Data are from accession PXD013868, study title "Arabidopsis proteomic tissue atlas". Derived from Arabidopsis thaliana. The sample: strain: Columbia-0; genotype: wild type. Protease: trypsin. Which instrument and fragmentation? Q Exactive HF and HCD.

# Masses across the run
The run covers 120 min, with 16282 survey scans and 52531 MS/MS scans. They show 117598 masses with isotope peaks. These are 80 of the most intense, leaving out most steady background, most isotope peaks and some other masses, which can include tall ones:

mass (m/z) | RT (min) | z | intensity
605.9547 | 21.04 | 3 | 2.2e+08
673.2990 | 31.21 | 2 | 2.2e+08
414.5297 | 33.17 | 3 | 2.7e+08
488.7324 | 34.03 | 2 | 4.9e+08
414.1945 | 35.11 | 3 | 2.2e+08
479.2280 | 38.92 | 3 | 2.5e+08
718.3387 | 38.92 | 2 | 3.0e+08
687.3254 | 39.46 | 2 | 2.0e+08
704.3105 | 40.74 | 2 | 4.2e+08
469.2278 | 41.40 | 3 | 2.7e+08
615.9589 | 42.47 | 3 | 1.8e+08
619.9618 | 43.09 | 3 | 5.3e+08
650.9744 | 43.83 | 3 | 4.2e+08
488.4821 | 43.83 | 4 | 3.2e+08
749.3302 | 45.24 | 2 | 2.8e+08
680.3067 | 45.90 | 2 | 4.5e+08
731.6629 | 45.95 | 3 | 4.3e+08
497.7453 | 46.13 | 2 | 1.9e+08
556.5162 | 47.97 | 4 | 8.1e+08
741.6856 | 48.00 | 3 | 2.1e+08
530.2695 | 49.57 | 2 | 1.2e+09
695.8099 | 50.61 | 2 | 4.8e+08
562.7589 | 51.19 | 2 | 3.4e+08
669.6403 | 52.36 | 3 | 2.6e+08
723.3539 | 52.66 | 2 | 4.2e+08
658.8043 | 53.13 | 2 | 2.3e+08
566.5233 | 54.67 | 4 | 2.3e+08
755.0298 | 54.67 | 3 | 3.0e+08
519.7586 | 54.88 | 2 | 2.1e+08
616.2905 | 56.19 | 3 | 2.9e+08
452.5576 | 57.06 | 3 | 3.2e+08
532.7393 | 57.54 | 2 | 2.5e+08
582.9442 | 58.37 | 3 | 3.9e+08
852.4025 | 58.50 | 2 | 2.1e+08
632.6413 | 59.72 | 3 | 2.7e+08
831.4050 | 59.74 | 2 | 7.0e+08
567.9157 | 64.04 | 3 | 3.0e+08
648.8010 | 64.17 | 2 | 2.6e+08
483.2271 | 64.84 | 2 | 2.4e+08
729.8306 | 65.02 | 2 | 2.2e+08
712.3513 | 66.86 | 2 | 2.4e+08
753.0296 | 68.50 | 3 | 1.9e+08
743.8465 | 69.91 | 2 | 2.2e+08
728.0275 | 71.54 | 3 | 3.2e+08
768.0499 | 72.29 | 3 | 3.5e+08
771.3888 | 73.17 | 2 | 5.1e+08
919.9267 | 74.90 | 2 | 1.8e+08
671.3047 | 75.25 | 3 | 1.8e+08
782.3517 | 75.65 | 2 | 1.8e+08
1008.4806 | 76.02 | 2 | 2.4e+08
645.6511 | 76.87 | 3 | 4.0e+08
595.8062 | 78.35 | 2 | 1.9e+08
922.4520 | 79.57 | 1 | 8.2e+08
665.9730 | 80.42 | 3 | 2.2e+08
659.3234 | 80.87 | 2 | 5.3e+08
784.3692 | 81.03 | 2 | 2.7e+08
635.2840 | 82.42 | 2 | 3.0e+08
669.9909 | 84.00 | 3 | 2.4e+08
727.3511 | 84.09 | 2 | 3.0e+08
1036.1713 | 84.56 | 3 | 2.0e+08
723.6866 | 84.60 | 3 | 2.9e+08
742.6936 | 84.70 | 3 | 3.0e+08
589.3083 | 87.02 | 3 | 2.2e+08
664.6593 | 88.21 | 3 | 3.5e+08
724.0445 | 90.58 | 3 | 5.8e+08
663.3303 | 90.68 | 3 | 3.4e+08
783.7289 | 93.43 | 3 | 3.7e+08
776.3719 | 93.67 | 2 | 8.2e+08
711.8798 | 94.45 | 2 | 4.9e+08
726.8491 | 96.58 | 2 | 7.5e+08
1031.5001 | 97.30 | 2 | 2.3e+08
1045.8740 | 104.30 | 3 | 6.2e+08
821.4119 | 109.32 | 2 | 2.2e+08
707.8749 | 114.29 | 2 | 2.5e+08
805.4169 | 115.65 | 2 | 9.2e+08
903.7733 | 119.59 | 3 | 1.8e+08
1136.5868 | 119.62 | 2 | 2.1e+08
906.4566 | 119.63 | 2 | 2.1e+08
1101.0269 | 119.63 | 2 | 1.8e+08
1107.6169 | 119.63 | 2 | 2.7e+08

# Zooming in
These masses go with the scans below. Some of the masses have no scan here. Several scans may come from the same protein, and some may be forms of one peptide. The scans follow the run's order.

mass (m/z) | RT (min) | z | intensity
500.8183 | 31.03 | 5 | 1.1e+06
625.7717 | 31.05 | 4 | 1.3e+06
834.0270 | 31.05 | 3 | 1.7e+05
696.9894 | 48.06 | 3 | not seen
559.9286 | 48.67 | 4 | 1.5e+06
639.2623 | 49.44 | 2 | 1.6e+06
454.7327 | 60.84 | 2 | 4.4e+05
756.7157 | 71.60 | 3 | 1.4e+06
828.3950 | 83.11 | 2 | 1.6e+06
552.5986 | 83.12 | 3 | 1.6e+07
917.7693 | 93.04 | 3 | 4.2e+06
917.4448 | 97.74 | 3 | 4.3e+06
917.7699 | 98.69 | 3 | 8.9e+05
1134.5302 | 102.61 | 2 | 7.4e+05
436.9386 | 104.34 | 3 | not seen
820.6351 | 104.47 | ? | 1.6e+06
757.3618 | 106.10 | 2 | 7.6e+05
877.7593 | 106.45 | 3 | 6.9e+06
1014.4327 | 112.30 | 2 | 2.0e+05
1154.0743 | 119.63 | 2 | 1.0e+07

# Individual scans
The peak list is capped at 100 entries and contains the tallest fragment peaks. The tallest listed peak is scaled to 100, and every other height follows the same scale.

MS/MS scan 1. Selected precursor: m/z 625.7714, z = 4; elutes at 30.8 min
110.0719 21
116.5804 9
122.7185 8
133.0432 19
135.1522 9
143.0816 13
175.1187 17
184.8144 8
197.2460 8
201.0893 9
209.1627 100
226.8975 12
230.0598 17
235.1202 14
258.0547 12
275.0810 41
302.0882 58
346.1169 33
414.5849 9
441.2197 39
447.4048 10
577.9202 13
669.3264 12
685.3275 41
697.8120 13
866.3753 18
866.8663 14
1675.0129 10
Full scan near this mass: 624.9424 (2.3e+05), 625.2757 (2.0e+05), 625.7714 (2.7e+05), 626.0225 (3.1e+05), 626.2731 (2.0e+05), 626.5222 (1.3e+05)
Sequence: C[Carbamidomethyl]NAEDANNNQPHHTLDIDHER
Match confidence: 0.90
From: Protein S-acyltransferase 8 (PAT08, Q9SB58)
Peak labels: {"imm. H": 110.0719, "a1": 133.0432, "y1": 175.1187, "b2-NH3": 258.0547, "b2": 275.0810, "b3": 346.1169, "y3": 441.2197, "y5": 669.3264, "y11++": 685.3275}

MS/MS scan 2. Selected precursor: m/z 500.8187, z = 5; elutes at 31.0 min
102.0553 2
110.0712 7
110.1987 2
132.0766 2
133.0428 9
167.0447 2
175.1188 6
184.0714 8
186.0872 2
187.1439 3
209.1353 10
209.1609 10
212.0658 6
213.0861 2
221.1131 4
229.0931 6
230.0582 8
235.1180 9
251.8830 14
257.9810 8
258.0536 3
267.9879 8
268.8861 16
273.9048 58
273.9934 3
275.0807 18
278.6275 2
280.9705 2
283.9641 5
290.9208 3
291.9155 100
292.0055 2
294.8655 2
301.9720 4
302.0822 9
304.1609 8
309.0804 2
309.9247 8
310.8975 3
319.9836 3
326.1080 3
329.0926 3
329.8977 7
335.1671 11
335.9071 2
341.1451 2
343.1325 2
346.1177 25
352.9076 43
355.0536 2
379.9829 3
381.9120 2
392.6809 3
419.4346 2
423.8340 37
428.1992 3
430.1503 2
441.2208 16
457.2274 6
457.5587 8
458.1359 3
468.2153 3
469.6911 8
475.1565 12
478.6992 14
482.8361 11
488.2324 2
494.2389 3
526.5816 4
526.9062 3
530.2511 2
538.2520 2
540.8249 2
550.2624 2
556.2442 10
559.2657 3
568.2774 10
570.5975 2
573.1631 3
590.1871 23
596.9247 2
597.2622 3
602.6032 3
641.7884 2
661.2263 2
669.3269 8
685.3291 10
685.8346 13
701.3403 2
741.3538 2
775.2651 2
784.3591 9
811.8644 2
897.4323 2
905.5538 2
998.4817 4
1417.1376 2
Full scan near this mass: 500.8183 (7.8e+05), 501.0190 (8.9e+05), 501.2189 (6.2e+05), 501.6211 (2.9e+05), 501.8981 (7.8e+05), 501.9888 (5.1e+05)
Same neutral mass as scan 1, at another charge and at about the same time. Recurring here: scan 1's b2, b3, y1, y3, y5 and y11++.
Sequence: C[Carbamidomethyl]NAEDANNNQPHHTLDIDHER
Match confidence: 0.99
From: Protein S-acyltransferase 8 (PAT08, Q9SB58)
Peak labels: {"imm. E": 102.0553, "imm. H": 110.0712, "a1": 133.0428, "y1": 175.1188, "y4+++": 186.0872, "y3++": 221.1131, "b2-NH3": 258.0536, "b2": 275.0807, "y4++": 278.6275, "y2": 304.1609, "b3-NH3": 329.0926, "y5++": 335.1671, "internal NNN": 343.1325, "b3": 346.1177, "y6++": 392.6809, "y3": 441.2208, "y11+++": 457.2274, "y11+++ isotope": 457.5587, "b4-NH3": 458.1359, "b4": 475.1565, "y4": 556.2442, "y9-H2O++": 559.2657, "y9++": 568.2774, "b5-NH3": 573.1631, "b5": 590.1871, "b6": 661.2263, "y5": 669.3269, "y11++": 685.3291, "y11++ isotope": 685.8346, "internal PHHTLD": 701.3403, "b7": 775.2651, "y6": 784.3591, "y7": 897.4323, "y8": 998.4817}

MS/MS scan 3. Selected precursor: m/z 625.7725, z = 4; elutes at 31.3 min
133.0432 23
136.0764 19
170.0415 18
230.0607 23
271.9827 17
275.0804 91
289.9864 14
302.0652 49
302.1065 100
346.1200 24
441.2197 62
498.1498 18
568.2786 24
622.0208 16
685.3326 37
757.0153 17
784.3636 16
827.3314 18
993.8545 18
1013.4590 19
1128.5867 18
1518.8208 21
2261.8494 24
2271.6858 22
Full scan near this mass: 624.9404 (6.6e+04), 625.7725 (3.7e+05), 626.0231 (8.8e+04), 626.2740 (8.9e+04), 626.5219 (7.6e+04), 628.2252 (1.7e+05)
Same neutral mass as scan 2, in a different charge state and at about the same time. The peaks in common include scan 2's b2, b3, y3, y6, y9++ and y11++.
Sequence: C[Carbamidomethyl]NAEDANNNQPHHTLDIDHER
Match confidence: 0.90
From: Protein S-acyltransferase 8 (PAT08, Q9SB58)
Peak labels: {"a1": 133.0432, "b2": 275.0804, "b3": 346.1200, "y3": 441.2197, "y9++": 568.2786, "y11++": 685.3326, "y6": 784.3636, "y17++": 1013.4590}

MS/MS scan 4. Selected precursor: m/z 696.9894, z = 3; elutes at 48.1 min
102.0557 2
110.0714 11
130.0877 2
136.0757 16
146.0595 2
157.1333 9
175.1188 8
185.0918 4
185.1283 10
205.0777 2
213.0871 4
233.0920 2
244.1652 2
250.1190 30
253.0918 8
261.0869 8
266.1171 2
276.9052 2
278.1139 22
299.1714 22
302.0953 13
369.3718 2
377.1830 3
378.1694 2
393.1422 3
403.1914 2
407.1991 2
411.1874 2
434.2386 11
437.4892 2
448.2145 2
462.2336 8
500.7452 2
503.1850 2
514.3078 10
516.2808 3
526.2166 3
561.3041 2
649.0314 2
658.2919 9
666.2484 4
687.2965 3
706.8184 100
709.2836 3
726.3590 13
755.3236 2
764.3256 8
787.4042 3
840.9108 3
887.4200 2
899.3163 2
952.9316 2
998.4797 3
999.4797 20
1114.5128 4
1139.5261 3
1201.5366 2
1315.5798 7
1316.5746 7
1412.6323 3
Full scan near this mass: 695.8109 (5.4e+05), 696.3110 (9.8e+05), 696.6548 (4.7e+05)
Sequence: LANYVDPPTDDEEDGGPKR with an M+1 precursor
Match confidence: 0.99
From: Lysine-specific demethylase JMJ25 (JMJ25, Q9SSE9)
Peak labels: {"imm. E": 102.0557, "imm. Y": 136.0757, "a2": 157.1333, "y1": 175.1188, "internal DP-CO": 185.0918, "b2": 185.1283, "internal DP": 213.0871, "internal NY-CO": 250.1190, "internal NY": 278.1139, "b3": 299.1714, "internal NYV": 377.1830, "internal DPPT": 411.1874, "a4": 434.2386, "b4": 462.2336, "y5": 514.3078, "internal PPTDD": 526.2166, "b5": 561.3041, "y12++": 658.2919, "y13++": 706.8184, "y14-H2O++": 755.3236, "y14++": 764.3256, "y8": 887.4200, "b11": 1201.5366, "y12": 1315.5798, "y12 isotope": 1316.5746, "y13": 1412.6323}

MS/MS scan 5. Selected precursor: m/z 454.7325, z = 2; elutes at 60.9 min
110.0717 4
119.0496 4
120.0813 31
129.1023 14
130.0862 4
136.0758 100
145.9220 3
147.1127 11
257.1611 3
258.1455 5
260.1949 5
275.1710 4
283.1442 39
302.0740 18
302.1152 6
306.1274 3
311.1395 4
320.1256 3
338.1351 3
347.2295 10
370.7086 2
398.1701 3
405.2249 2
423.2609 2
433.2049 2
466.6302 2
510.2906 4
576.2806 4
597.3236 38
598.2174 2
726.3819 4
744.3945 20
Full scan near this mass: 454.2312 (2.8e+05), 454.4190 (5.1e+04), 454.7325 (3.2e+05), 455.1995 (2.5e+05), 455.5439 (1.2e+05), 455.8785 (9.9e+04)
Sequence: YFSYSIK with an M+1 precursor
Match confidence: 0.99
From: Bulb-type lectin domain-containing protein (At5g18470, A0A178U7R3)
Peak labels: {"imm. F": 120.0813, "y1-H2O": 129.1023, "y1-NH3": 130.0862, "imm. Y": 136.0758, "y1": 147.1127, "y2": 260.1949, "a2": 283.1442, "b2": 311.1395, "internal SYS-H2O": 320.1256, "internal SYS": 338.1351, "y3": 347.2295, "b3": 398.1701, "y4": 510.2906, "y5": 597.3236, "y6-H2O": 726.3819, "y6": 744.3945}

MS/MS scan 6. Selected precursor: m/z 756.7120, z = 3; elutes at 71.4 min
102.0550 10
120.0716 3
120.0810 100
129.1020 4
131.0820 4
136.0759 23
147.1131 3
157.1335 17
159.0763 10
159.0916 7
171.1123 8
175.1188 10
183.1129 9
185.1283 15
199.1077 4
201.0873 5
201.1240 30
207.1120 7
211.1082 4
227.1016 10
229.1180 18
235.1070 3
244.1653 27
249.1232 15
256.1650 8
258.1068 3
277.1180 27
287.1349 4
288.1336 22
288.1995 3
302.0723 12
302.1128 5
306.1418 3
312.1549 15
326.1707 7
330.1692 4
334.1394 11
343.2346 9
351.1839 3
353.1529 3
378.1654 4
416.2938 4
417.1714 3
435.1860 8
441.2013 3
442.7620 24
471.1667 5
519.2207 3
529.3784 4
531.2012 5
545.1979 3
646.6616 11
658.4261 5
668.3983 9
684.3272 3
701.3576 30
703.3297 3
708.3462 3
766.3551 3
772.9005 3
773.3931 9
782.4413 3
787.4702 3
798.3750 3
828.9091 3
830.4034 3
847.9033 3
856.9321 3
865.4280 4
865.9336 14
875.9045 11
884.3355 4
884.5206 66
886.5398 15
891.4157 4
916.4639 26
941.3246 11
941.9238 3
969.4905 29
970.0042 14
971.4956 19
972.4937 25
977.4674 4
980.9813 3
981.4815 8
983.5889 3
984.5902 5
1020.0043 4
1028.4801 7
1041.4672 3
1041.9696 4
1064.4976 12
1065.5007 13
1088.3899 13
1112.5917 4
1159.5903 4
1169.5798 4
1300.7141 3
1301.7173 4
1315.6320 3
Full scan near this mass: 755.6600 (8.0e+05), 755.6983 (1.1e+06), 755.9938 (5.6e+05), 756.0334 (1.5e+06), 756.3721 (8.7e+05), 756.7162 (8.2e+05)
Sequence: GTFETGQEDSTEVPEELKLR with an M+3 precursor
Match confidence: 0.75
Not ruled out: GTFETGQ[Deamidated]EDSTEVPEELKLR with an M+2 precursor 0.10
A deamidated peptide is hard to tell from a heavier isotope of the unmodified one.
From: Probable inactive ATP-dependent zinc metalloprotease FTSHI 4, chloroplastic (FTSHI4, F4KF14)
Peak labels under the best match: {"imm. E": 102.0550, "imm. F": 120.0810, "a2": 131.0820, "b2": 159.0763, "y1": 175.1188, "internal TGQ": 287.1349, "b3-H2O": 288.1336, "y2": 288.1995, "b3": 306.1418, "internal EVP": 326.1707, "internal TFE": 378.1654, "y3": 416.2938, "b4-H2O": 417.1714, "b4": 435.1860, "y7++": 442.7620, "y4": 529.3784, "y5": 658.4261, "y13++": 772.9005, "y6": 787.4702, "y15-NH3++": 856.9321, "y15++": 865.4280, "y15++ isotope": 865.9336, "y7": 884.5206, "y8": 983.5889, "y8 isotope": 984.5902, "y11": 1300.7141, "y11 isotope": 1301.7173}

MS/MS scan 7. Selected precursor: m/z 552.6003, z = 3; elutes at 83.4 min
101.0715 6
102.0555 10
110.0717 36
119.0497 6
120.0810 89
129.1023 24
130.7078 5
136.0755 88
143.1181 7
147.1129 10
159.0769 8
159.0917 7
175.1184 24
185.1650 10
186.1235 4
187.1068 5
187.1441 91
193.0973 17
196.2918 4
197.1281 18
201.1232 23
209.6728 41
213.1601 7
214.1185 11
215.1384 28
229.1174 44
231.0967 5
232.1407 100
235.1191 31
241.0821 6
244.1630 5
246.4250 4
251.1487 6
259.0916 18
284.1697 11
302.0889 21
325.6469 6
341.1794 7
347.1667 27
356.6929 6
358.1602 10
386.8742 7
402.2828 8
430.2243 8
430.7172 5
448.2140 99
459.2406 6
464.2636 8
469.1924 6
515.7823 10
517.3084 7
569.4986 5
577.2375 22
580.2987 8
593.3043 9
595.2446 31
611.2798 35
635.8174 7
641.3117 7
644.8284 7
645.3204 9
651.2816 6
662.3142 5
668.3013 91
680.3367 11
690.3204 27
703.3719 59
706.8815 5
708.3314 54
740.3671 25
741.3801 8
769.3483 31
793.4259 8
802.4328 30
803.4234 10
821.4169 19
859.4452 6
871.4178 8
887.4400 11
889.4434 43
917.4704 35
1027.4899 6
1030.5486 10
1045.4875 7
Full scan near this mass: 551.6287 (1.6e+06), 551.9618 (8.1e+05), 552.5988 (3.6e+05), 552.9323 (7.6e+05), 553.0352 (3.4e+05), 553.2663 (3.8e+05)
Sequence: VNLHEFFTGYTDGR
Match confidence: 0.99
From: Lysine-specific demethylase JMJ25 (JMJ25, Q9SSE9)
Peak labels: {"imm. E": 102.0555, "imm. H": 110.0717, "imm. F": 120.0810, "imm. Y": 136.0755, "internal TG": 159.0769, "y1": 175.1184, "a2": 186.1235, "b2": 214.1185, "y2": 232.1407, "internal LH": 251.1487, "y6-H2O++": 325.6469, "y3": 347.1667, "y4": 448.2140, "b4": 464.2636, "b5": 593.3043, "y5": 611.2798, "y6-NH3": 651.2816, "y6": 668.3013, "b6": 740.3671, "y7": 769.3483, "a7": 859.4452, "b7": 887.4400, "b9-H2O": 1027.4899, "y9-H2O": 1045.4875}

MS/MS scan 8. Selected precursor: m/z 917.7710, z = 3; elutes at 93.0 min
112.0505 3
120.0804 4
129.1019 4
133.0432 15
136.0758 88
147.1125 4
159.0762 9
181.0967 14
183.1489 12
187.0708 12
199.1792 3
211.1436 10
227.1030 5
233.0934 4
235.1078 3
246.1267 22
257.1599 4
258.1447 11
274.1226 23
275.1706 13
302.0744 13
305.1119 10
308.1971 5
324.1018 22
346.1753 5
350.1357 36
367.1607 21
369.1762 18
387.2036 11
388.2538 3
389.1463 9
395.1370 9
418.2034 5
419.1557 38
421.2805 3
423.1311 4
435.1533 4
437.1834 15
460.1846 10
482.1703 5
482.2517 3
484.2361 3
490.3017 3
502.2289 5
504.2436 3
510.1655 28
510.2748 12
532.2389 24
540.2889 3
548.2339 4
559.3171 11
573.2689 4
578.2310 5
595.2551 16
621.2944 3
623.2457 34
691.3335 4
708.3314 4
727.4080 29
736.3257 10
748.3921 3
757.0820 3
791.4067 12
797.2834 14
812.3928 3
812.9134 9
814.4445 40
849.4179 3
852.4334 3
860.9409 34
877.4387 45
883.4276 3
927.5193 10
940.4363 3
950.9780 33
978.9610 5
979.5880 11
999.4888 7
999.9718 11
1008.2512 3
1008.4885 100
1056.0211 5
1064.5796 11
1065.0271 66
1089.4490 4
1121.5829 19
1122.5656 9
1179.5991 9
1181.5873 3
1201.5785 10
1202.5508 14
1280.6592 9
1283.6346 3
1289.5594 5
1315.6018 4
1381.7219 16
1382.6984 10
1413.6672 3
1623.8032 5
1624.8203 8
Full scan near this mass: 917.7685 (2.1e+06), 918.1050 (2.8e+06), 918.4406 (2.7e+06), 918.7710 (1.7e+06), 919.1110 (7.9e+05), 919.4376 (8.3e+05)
Sequence: DAYC[Carbamidomethyl]LLN[Deamidated]FGDSITTDHISPAGNIQK
Match confidence: 0.99
From: Aconitate hydratase 3, mitochondrial (ACO3, Q9SIB9)
Peak labels: {"imm. F": 120.0804, "y1-H2O": 129.1019, "imm. C(cam)": 133.0432, "imm. Y": 136.0758, "y1": 147.1125, "a2": 159.0762, "b2": 187.0708, "internal AY": 235.1078, "internal C[Carbamidomethyl]L-CO": 246.1267, "y2-H2O": 257.1599, "y2-NH3": 258.1447, "internal C[Carbamidomethyl]L": 274.1226, "y2": 275.1706, "internal YC[Carbamidomethyl]": 324.1018, "b3": 350.1357, "internal C[Carbamidomethyl]LL": 387.2036, "y3": 388.2538, "internal AYC[Carbamidomethyl]": 395.1370, "internal N[Deamidated]FGD": 435.1533, "internal YC[Carbamidomethyl]L": 437.1834, "a4": 482.1703, "internal C[Carbamidomethyl]LLN[Deamidated]": 502.2289, "b4": 510.1655, "y5": 559.3171, "a5": 595.2551, "b5": 623.2457, "y7": 727.4080, "b6": 736.3257, "y15++": 791.4067, "y8": 814.4445, "y17++": 877.4387, "y9": 927.5193, "y18++": 950.9780, "y19-H2O++": 999.4888, "y19-NH3++": 999.9718, "y19++": 1008.4885, "y20-H2O++": 1056.0211, "y10": 1064.5796, "y20++": 1065.0271, "y21++": 1121.5829, "y11": 1179.5991, "y22++": 1201.5785, "y12": 1280.6592, "y13": 1381.7219}

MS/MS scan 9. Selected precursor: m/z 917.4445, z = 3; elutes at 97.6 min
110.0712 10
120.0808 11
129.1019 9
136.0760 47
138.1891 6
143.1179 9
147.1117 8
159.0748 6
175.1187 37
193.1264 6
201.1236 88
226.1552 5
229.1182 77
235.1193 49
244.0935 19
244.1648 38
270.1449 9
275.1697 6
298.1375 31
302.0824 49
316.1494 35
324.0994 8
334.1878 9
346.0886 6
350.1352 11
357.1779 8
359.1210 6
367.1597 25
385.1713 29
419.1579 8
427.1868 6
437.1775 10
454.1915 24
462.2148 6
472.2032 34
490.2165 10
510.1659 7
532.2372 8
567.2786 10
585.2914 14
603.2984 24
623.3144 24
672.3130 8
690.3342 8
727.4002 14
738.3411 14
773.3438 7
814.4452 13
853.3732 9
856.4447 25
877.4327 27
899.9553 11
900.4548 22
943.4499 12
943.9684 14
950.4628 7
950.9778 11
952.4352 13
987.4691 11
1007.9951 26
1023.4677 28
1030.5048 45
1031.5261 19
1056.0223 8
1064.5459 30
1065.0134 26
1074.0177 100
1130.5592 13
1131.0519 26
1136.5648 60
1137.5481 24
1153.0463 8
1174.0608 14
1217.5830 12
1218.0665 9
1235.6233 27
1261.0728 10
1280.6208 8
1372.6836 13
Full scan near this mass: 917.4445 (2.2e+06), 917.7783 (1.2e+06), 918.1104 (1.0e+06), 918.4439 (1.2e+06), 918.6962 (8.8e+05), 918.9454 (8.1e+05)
Against scan 8, this peptide measures about 0.98 Da lighter. Shared peaks include scan 8's b3, b4, y1, y2, y7, y8, y17++ and y18++. Shifted by that mass, divided by the ion's charge: that scan's y19++ to 1007.9951, y20++ to 1064.5459.
Sequence: DAYC[Carbamidomethyl]LLNFGDSITTDHISPAGNIQK
Match confidence: 0.90
From: Aconitate hydratase 3, mitochondrial (ACO3, Q9SIB9)
Peak labels: {"imm. H": 110.0712, "imm. F": 120.0808, "y1-H2O": 129.1019, "imm. Y": 136.0760, "y1": 147.1117, "a2": 159.0748, "y2": 275.1697, "b3": 350.1352, "b4": 510.1659, "y7": 727.4002, "y8": 814.4452, "y17++": 877.4327, "y18++": 950.9778, "y19++": 1007.9951, "y20-NH3++": 1056.0223, "y20++": 1064.5459}
Probable co-eluting peptide: DLSSSLSSSSSPELHVLAVDDSFVDR, 3+, precursor 917.11. Ions: y1 175.1187, b2 229.1182, b3 316.1494, b5 490.2165, b6 603.2984, y5 623.3144, b7 690.3342, y6 738.3411, y7 853.3732, y8 952.4352, y9 1023.4677, y10 1136.5648, y11 1235.6233, y12 1372.6836

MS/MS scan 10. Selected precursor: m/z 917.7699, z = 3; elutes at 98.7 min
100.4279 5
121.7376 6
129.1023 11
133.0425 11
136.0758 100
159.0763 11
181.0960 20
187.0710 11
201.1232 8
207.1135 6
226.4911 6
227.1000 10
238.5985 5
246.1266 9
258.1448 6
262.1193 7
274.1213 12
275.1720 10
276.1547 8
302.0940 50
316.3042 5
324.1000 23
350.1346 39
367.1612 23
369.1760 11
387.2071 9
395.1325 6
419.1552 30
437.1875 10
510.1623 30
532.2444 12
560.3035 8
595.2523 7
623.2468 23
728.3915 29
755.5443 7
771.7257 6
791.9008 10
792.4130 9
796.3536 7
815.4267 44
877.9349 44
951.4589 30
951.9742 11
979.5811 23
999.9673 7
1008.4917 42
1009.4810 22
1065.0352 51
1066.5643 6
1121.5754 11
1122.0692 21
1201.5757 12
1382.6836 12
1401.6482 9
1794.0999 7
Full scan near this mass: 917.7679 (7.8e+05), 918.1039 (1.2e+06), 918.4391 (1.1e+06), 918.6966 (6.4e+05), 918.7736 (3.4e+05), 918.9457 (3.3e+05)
Same precursor as scan 8, but 6 min later. A modification may sit on another residue here, which would move the fragments between the two sites. The peaks in common include that scan's b3, b4, b5, y2, y19++, y20++, y21++ and y22++.
Sequence: DAYC[Carbamidomethyl]LLNFGDSITTDHISPAGN[Deamidated]IQK
Match confidence: 0.65
Not ruled out: DAYC[Carbamidomethyl]LLNFGDSITTDHISPAGNIQ[Deamidated]K 0.30
The doubt is over which residue is modified.
From: Aconitate hydratase 3, mitochondrial (ACO3, Q9SIB9)
Peak labels under the best match: {"y1-H2O": 129.1023, "imm. C(cam)": 133.0425, "imm. Y": 136.0758, "a2": 159.0763, "b2": 187.0710, "internal SI": 201.1232, "internal C[Carbamidomethyl]L-CO": 246.1266, "y2-NH3": 258.1448, "internal NF": 262.1193, "internal C[Carbamidomethyl]L": 274.1213, "y2": 275.1720, "internal YC[Carbamidomethyl]": 324.1000, "b3": 350.1346, "internal C[Carbamidomethyl]LL": 387.2071, "internal YC[Carbamidomethyl]L": 437.1875, "b4": 510.1623, "y5": 560.3035, "a5": 595.2523, "b5": 623.2468, "y7": 728.3915, "y15++": 791.9008, "y8": 815.4267, "y17++": 877.9349, "y18++": 951.4589, "y19-NH3++": 999.9673, "y19++": 1008.4917, "y20++": 1065.0352, "y21++": 1121.5754, "y21++ isotope": 1122.0692, "y22++": 1201.5757, "y13": 1382.6836}

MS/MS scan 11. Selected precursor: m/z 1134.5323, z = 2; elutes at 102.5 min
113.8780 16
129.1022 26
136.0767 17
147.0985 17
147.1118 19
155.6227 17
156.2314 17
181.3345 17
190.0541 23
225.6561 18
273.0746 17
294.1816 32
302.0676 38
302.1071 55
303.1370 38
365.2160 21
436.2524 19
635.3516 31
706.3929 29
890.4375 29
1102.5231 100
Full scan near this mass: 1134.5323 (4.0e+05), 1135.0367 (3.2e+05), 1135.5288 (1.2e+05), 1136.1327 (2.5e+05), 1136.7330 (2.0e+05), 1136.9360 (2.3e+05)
Sequence: [Acetyl]-M[Oxidation]IADGSEDEEKWLAAGAAAFK
Match confidence: 0.90
From: Vacuolar protein sorting-associated protein 35A (VPS35A, Q7X659)
Peak labels: {"y1-H2O": 129.1022, "y1": 147.1118, "b1": 190.0541, "y2": 294.1816, "b2": 303.1370, "y3": 365.2160, "y4": 436.2524, "y7": 635.3516, "y8": 706.3929, "y17++": 890.4375, "parent-CH4SO++": 1102.5231}

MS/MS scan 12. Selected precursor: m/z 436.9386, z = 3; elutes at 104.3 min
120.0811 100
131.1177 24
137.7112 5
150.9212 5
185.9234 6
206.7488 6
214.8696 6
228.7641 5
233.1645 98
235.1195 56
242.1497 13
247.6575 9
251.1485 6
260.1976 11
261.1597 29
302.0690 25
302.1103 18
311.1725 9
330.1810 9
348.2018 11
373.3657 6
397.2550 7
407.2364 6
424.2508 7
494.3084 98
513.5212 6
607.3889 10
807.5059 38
Sequence: FILQSLLPHLK
Match confidence: 0.99
From: Lysine-specific demethylase JMJ25 (JMJ25, Q9SSE9)
Peak labels: {"imm. F": 120.0811, "a2": 233.1645, "internal PH": 235.1195, "internal LQ": 242.1497, "y4++": 247.6575, "internal HL": 251.1485, "y2": 260.1976, "b2": 261.1597, "internal LPH": 348.2018, "y3": 397.2550, "y4": 494.3084, "y5": 607.3889, "y7": 807.5059}

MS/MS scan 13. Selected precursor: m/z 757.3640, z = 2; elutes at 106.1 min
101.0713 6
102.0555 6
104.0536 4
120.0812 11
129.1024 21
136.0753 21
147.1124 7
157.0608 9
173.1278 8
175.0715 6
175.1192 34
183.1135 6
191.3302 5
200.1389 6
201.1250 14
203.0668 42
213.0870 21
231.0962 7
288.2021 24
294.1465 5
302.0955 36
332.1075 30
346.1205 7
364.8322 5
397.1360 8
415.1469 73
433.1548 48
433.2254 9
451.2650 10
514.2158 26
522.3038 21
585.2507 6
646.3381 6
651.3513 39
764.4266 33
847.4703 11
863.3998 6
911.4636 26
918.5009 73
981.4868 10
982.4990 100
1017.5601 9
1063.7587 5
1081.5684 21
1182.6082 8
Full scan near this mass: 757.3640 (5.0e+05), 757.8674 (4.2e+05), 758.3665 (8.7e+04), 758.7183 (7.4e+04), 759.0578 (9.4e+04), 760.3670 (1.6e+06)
Sequence: SDETVAM[Oxidation]IEAYLR
Match confidence: 0.99
From: Aconitate hydratase 3, mitochondrial (ACO3, Q9SIB9)
Peak labels: {"imm. E": 102.0555, "imm. M": 104.0536, "imm. Y": 136.0753, "internal TV-CO": 173.1278, "a2": 175.0715, "y1": 175.1192, "internal TV-H2O": 183.1135, "internal TV": 201.1250, "b2": 203.0668, "internal ET-H2O": 213.0870, "internal ET": 231.0962, "y2": 288.2021, "b3": 332.1075, "internal DET": 346.1205, "b4-H2O": 415.1469, "b4": 433.1548, "y3": 451.2650, "b5-H2O": 514.2158, "y4": 522.3038, "b6-H2O": 585.2507, "y6": 764.4266, "y7-CH4SO": 847.4703, "y7": 911.4636, "y8-CH4SO": 918.5009, "y8": 982.4990, "y9": 1081.5684, "y10": 1182.6082}

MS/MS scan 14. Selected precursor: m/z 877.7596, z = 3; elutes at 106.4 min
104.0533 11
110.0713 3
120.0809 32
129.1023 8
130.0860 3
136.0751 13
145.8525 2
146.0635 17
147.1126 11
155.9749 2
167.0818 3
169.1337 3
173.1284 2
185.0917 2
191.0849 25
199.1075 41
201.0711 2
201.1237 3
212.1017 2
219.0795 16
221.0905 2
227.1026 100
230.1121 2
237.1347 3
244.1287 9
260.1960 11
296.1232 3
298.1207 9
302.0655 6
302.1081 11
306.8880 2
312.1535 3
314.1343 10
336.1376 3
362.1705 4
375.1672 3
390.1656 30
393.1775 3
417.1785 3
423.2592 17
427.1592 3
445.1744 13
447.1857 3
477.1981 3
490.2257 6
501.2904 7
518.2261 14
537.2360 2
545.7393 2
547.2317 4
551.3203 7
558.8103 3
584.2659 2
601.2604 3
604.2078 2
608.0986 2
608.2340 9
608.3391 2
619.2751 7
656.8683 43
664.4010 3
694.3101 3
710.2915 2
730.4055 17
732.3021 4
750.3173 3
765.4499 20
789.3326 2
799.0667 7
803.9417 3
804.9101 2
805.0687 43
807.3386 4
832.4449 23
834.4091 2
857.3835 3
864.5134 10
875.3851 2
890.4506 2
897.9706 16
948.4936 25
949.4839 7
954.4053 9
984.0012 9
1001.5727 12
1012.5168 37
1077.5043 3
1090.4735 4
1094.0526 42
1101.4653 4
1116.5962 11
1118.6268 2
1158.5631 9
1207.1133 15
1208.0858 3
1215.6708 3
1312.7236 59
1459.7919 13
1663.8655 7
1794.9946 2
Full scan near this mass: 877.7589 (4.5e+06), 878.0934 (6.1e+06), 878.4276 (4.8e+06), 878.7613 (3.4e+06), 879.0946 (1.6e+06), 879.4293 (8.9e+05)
Sequence: MSPEYGATMGFFPVDHVTLQYLK
Match confidence: 0.99
From: Aconitate hydratase 3, mitochondrial (ACO3, Q9SIB9)
Peak labels: {"imm. M": 104.0533, "imm. H": 110.0713, "imm. F": 120.0809, "y1-H2O": 129.1023, "y1-NH3": 130.0860, "imm. Y": 136.0751, "y1": 147.1126, "internal SP-H2O": 167.0818, "internal VT-CO": 173.1284, "internal SP": 185.0917, "a2": 191.0849, "internal PE-CO": 199.1075, "b2-H2O": 201.0711, "internal VT": 201.1237, "internal GAT-H2O": 212.1017, "b2": 219.0795, "internal YG": 221.0905, "internal PE": 227.1026, "internal GAT": 230.1121, "internal HV": 237.1347, "y2": 260.1960, "internal SPE-H2O": 296.1232, "b3-H2O": 298.1207, "internal PVD": 312.1535, "internal SPE": 314.1343, "internal MGF": 336.1376, "internal PEY": 390.1656, "internal YGAT": 393.1775, "a4": 417.1785, "y3": 423.2592, "b4-H2O": 427.1592, "b4": 445.1744, "internal PEYG": 447.1857, "internal SPEY": 477.1981, "y8++": 501.2904, "internal PEYGA": 518.2261, "y4": 551.3203, "y9++": 558.8103, "b5": 608.2340, "y10++": 608.3391, "internal PEYGAT": 619.2751, "y11++": 656.8683, "y5": 664.4010, "y12++": 730.4055, "y6": 765.4499, "y13++": 803.9417, "y21+++": 805.0687, "y14++": 832.4449, "y7": 864.5134, "b16-H2O++": 875.3851, "y15++": 897.9706, "y16++": 948.4936, "y17++": 984.0012, "y8": 1001.5727, "y18++": 1012.5168, "y19++": 1094.0526, "y9": 1116.5962, "y20++": 1158.5631, "y21++": 1207.1133, "y10": 1215.6708, "y11": 1312.7236, "y12": 1459.7919, "y14": 1663.8655}

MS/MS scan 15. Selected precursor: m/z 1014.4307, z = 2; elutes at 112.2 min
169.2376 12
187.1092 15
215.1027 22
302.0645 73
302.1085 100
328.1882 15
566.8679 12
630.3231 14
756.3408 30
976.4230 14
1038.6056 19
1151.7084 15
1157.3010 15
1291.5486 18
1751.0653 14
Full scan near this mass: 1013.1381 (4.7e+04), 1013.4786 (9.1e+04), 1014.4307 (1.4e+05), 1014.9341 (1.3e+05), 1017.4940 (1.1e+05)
Sequence: DVLDMVM[Oxidation]MTQYFDTM[Oxidation]R
Match confidence: 0.25
Not ruled out: DVLDMVMM[Oxidation]TQYFDTM[Oxidation]R 0.15; DVLDM[Oxidation]VMMTQYFDTM[Oxidation]R 0.10
The doubt is over which residue is modified.
From: Hypersensitive-induced response protein 3 (HIR3, Q9SRH6), if the peptide is right
Peak labels under the best match: {"a2": 187.1092, "b2": 215.1027, "b3": 328.1882, "y7": 976.4230, "y10-CH4SO": 1291.5486}

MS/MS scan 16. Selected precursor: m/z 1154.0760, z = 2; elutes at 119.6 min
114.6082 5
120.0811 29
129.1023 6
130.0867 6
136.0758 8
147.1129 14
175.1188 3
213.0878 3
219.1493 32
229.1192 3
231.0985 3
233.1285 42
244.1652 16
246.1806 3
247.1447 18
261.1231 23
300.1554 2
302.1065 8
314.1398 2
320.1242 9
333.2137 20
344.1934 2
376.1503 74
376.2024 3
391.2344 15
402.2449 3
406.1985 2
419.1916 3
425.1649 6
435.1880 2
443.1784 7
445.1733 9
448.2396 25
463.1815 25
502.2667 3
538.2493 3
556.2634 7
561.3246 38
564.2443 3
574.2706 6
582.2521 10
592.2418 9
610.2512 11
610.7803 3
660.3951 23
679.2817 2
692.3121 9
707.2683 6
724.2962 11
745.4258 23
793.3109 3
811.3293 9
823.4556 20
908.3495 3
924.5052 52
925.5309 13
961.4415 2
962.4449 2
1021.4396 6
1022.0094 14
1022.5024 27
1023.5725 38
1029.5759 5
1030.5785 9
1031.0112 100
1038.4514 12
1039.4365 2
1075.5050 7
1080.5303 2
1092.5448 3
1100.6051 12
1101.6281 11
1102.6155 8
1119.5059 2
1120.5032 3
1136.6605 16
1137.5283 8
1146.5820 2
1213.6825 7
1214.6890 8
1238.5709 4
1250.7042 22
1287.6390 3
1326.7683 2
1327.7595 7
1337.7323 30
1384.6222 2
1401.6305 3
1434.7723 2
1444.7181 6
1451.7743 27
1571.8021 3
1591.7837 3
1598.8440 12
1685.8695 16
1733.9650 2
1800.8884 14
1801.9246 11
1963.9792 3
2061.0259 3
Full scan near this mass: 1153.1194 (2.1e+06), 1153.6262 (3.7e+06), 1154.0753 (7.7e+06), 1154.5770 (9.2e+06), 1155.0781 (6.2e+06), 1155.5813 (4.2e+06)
Sequence: FVPYDSFNSNLVTYVLDSVK
Match confidence: 0.99
From: Bulb-type lectin domain-containing protein (At5g18470, A0A178U7R3)
Peak labels: {"imm. F": 120.0811, "y1-H2O": 129.1023, "y1-NH3": 130.0867, "imm. Y": 136.0758, "y1": 147.1129, "a2": 219.1493, "internal LD": 229.1192, "internal PY-CO": 233.1285, "y2": 246.1806, "b2": 247.1447, "internal PY": 261.1231, "y3": 333.2137, "b3": 344.1934, "internal PYD": 376.1503, "y4": 448.2396, "internal PYDS": 463.1815, "y5": 561.3246, "internal PYDSF": 610.2512, "y6": 660.3951, "internal PYDSFN": 724.2962, "y7": 823.4556, "y8": 924.5052, "y18-H2O++": 1022.0094, "y18-NH3++": 1022.5024, "y9": 1023.5725, "y18++": 1031.0112, "y10": 1136.6605, "y11": 1250.7042, "y12": 1337.7323, "y13": 1451.7743, "y14": 1598.8440, "y15": 1685.8695, "y16": 1800.8884, "y17": 1963.9792, "y18": 2061.0259}

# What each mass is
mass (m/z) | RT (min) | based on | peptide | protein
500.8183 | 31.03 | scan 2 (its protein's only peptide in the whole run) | C[Carbamidomethyl]NAEDANNNQPHHTLDIDHER | PAT08 (rests on one peptide)
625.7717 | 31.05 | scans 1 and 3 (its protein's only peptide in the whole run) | C[Carbamidomethyl]NAEDANNNQPHHTLDIDHER | PAT08 (rests on one peptide)
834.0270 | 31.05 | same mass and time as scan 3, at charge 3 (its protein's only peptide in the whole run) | C[Carbamidomethyl]NAEDANNNQPHHTLDIDHER | PAT08 (rests on one peptide)
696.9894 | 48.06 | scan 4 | LANYVDPPTDDEEDGGPKR with an M+1 precursor | JMJ25
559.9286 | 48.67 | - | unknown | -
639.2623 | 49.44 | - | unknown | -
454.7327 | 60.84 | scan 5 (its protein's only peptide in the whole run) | YFSYSIK with an M+1 precursor | Bulb-type lectin domain-containing protein (A0A178U7R3) (rests on one peptide)
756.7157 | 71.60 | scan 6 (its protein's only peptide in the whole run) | GTFETGQEDSTEVPEELKLR with an M+3 precursor (uncertain) | FTSHI4 (rests on one peptide)
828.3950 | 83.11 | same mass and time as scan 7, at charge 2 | VNLHEFFTGYTDGR | JMJ25
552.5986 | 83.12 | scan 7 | VNLHEFFTGYTDGR | JMJ25
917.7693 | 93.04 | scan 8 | DAYC[Carbamidomethyl]LLN[Deamidated]FGDSITTDHISPAGNIQK | ACO3
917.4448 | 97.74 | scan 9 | DAYC[Carbamidomethyl]LLNFGDSITTDHISPAGNIQK | ACO3
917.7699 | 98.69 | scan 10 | DAYC[Carbamidomethyl]LLNFGDSITTDHISPAGN[Deamidated]IQK (site uncertain) | ACO3
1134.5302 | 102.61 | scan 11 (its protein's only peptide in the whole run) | [Acetyl]-M[Oxidation]IADGSEDEEKWLAAGAAAFK | VPS35A (rests on one peptide)
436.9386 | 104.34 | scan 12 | FILQSLLPHLK | JMJ25
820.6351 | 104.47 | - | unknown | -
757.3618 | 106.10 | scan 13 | SDETVAM[Oxidation]IEAYLR | ACO3
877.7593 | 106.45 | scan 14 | MSPEYGATMGFFPVDHVTLQYLK | ACO3
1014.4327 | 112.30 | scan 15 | DVLDMVM[Oxidation]MTQYFDTM[Oxidation]R (only a guess) | HIR3, if the peptide is right
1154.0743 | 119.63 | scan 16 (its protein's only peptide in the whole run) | FVPYDSFNSNLVTYVLDSVK | Bulb-type lectin domain-containing protein (A0A178U7R3) (rests on one peptide)

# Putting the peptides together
- Scans 4, 7 and 12: 3 peptides of Lysine-specific demethylase JMJ25 (JMJ25, Q9SSE9). These scans cover residues 31-49, 236-246 and 578-591 of its 1027 residues.
- Scans 5 and 16: 2 peptides of Bulb-type lectin domain-containing protein (At5g18470, A0A178U7R3). These scans cover residues 263-269 and 394-413 of its 413 residues.
- Scans 8, 9, 10, 13 and 14: 3 peptides of Aconitate hydratase 3, mitochondrial (ACO3, Q9SIB9). These scans cover residues 395-417, 422-434 and 760-784 of its 990 residues.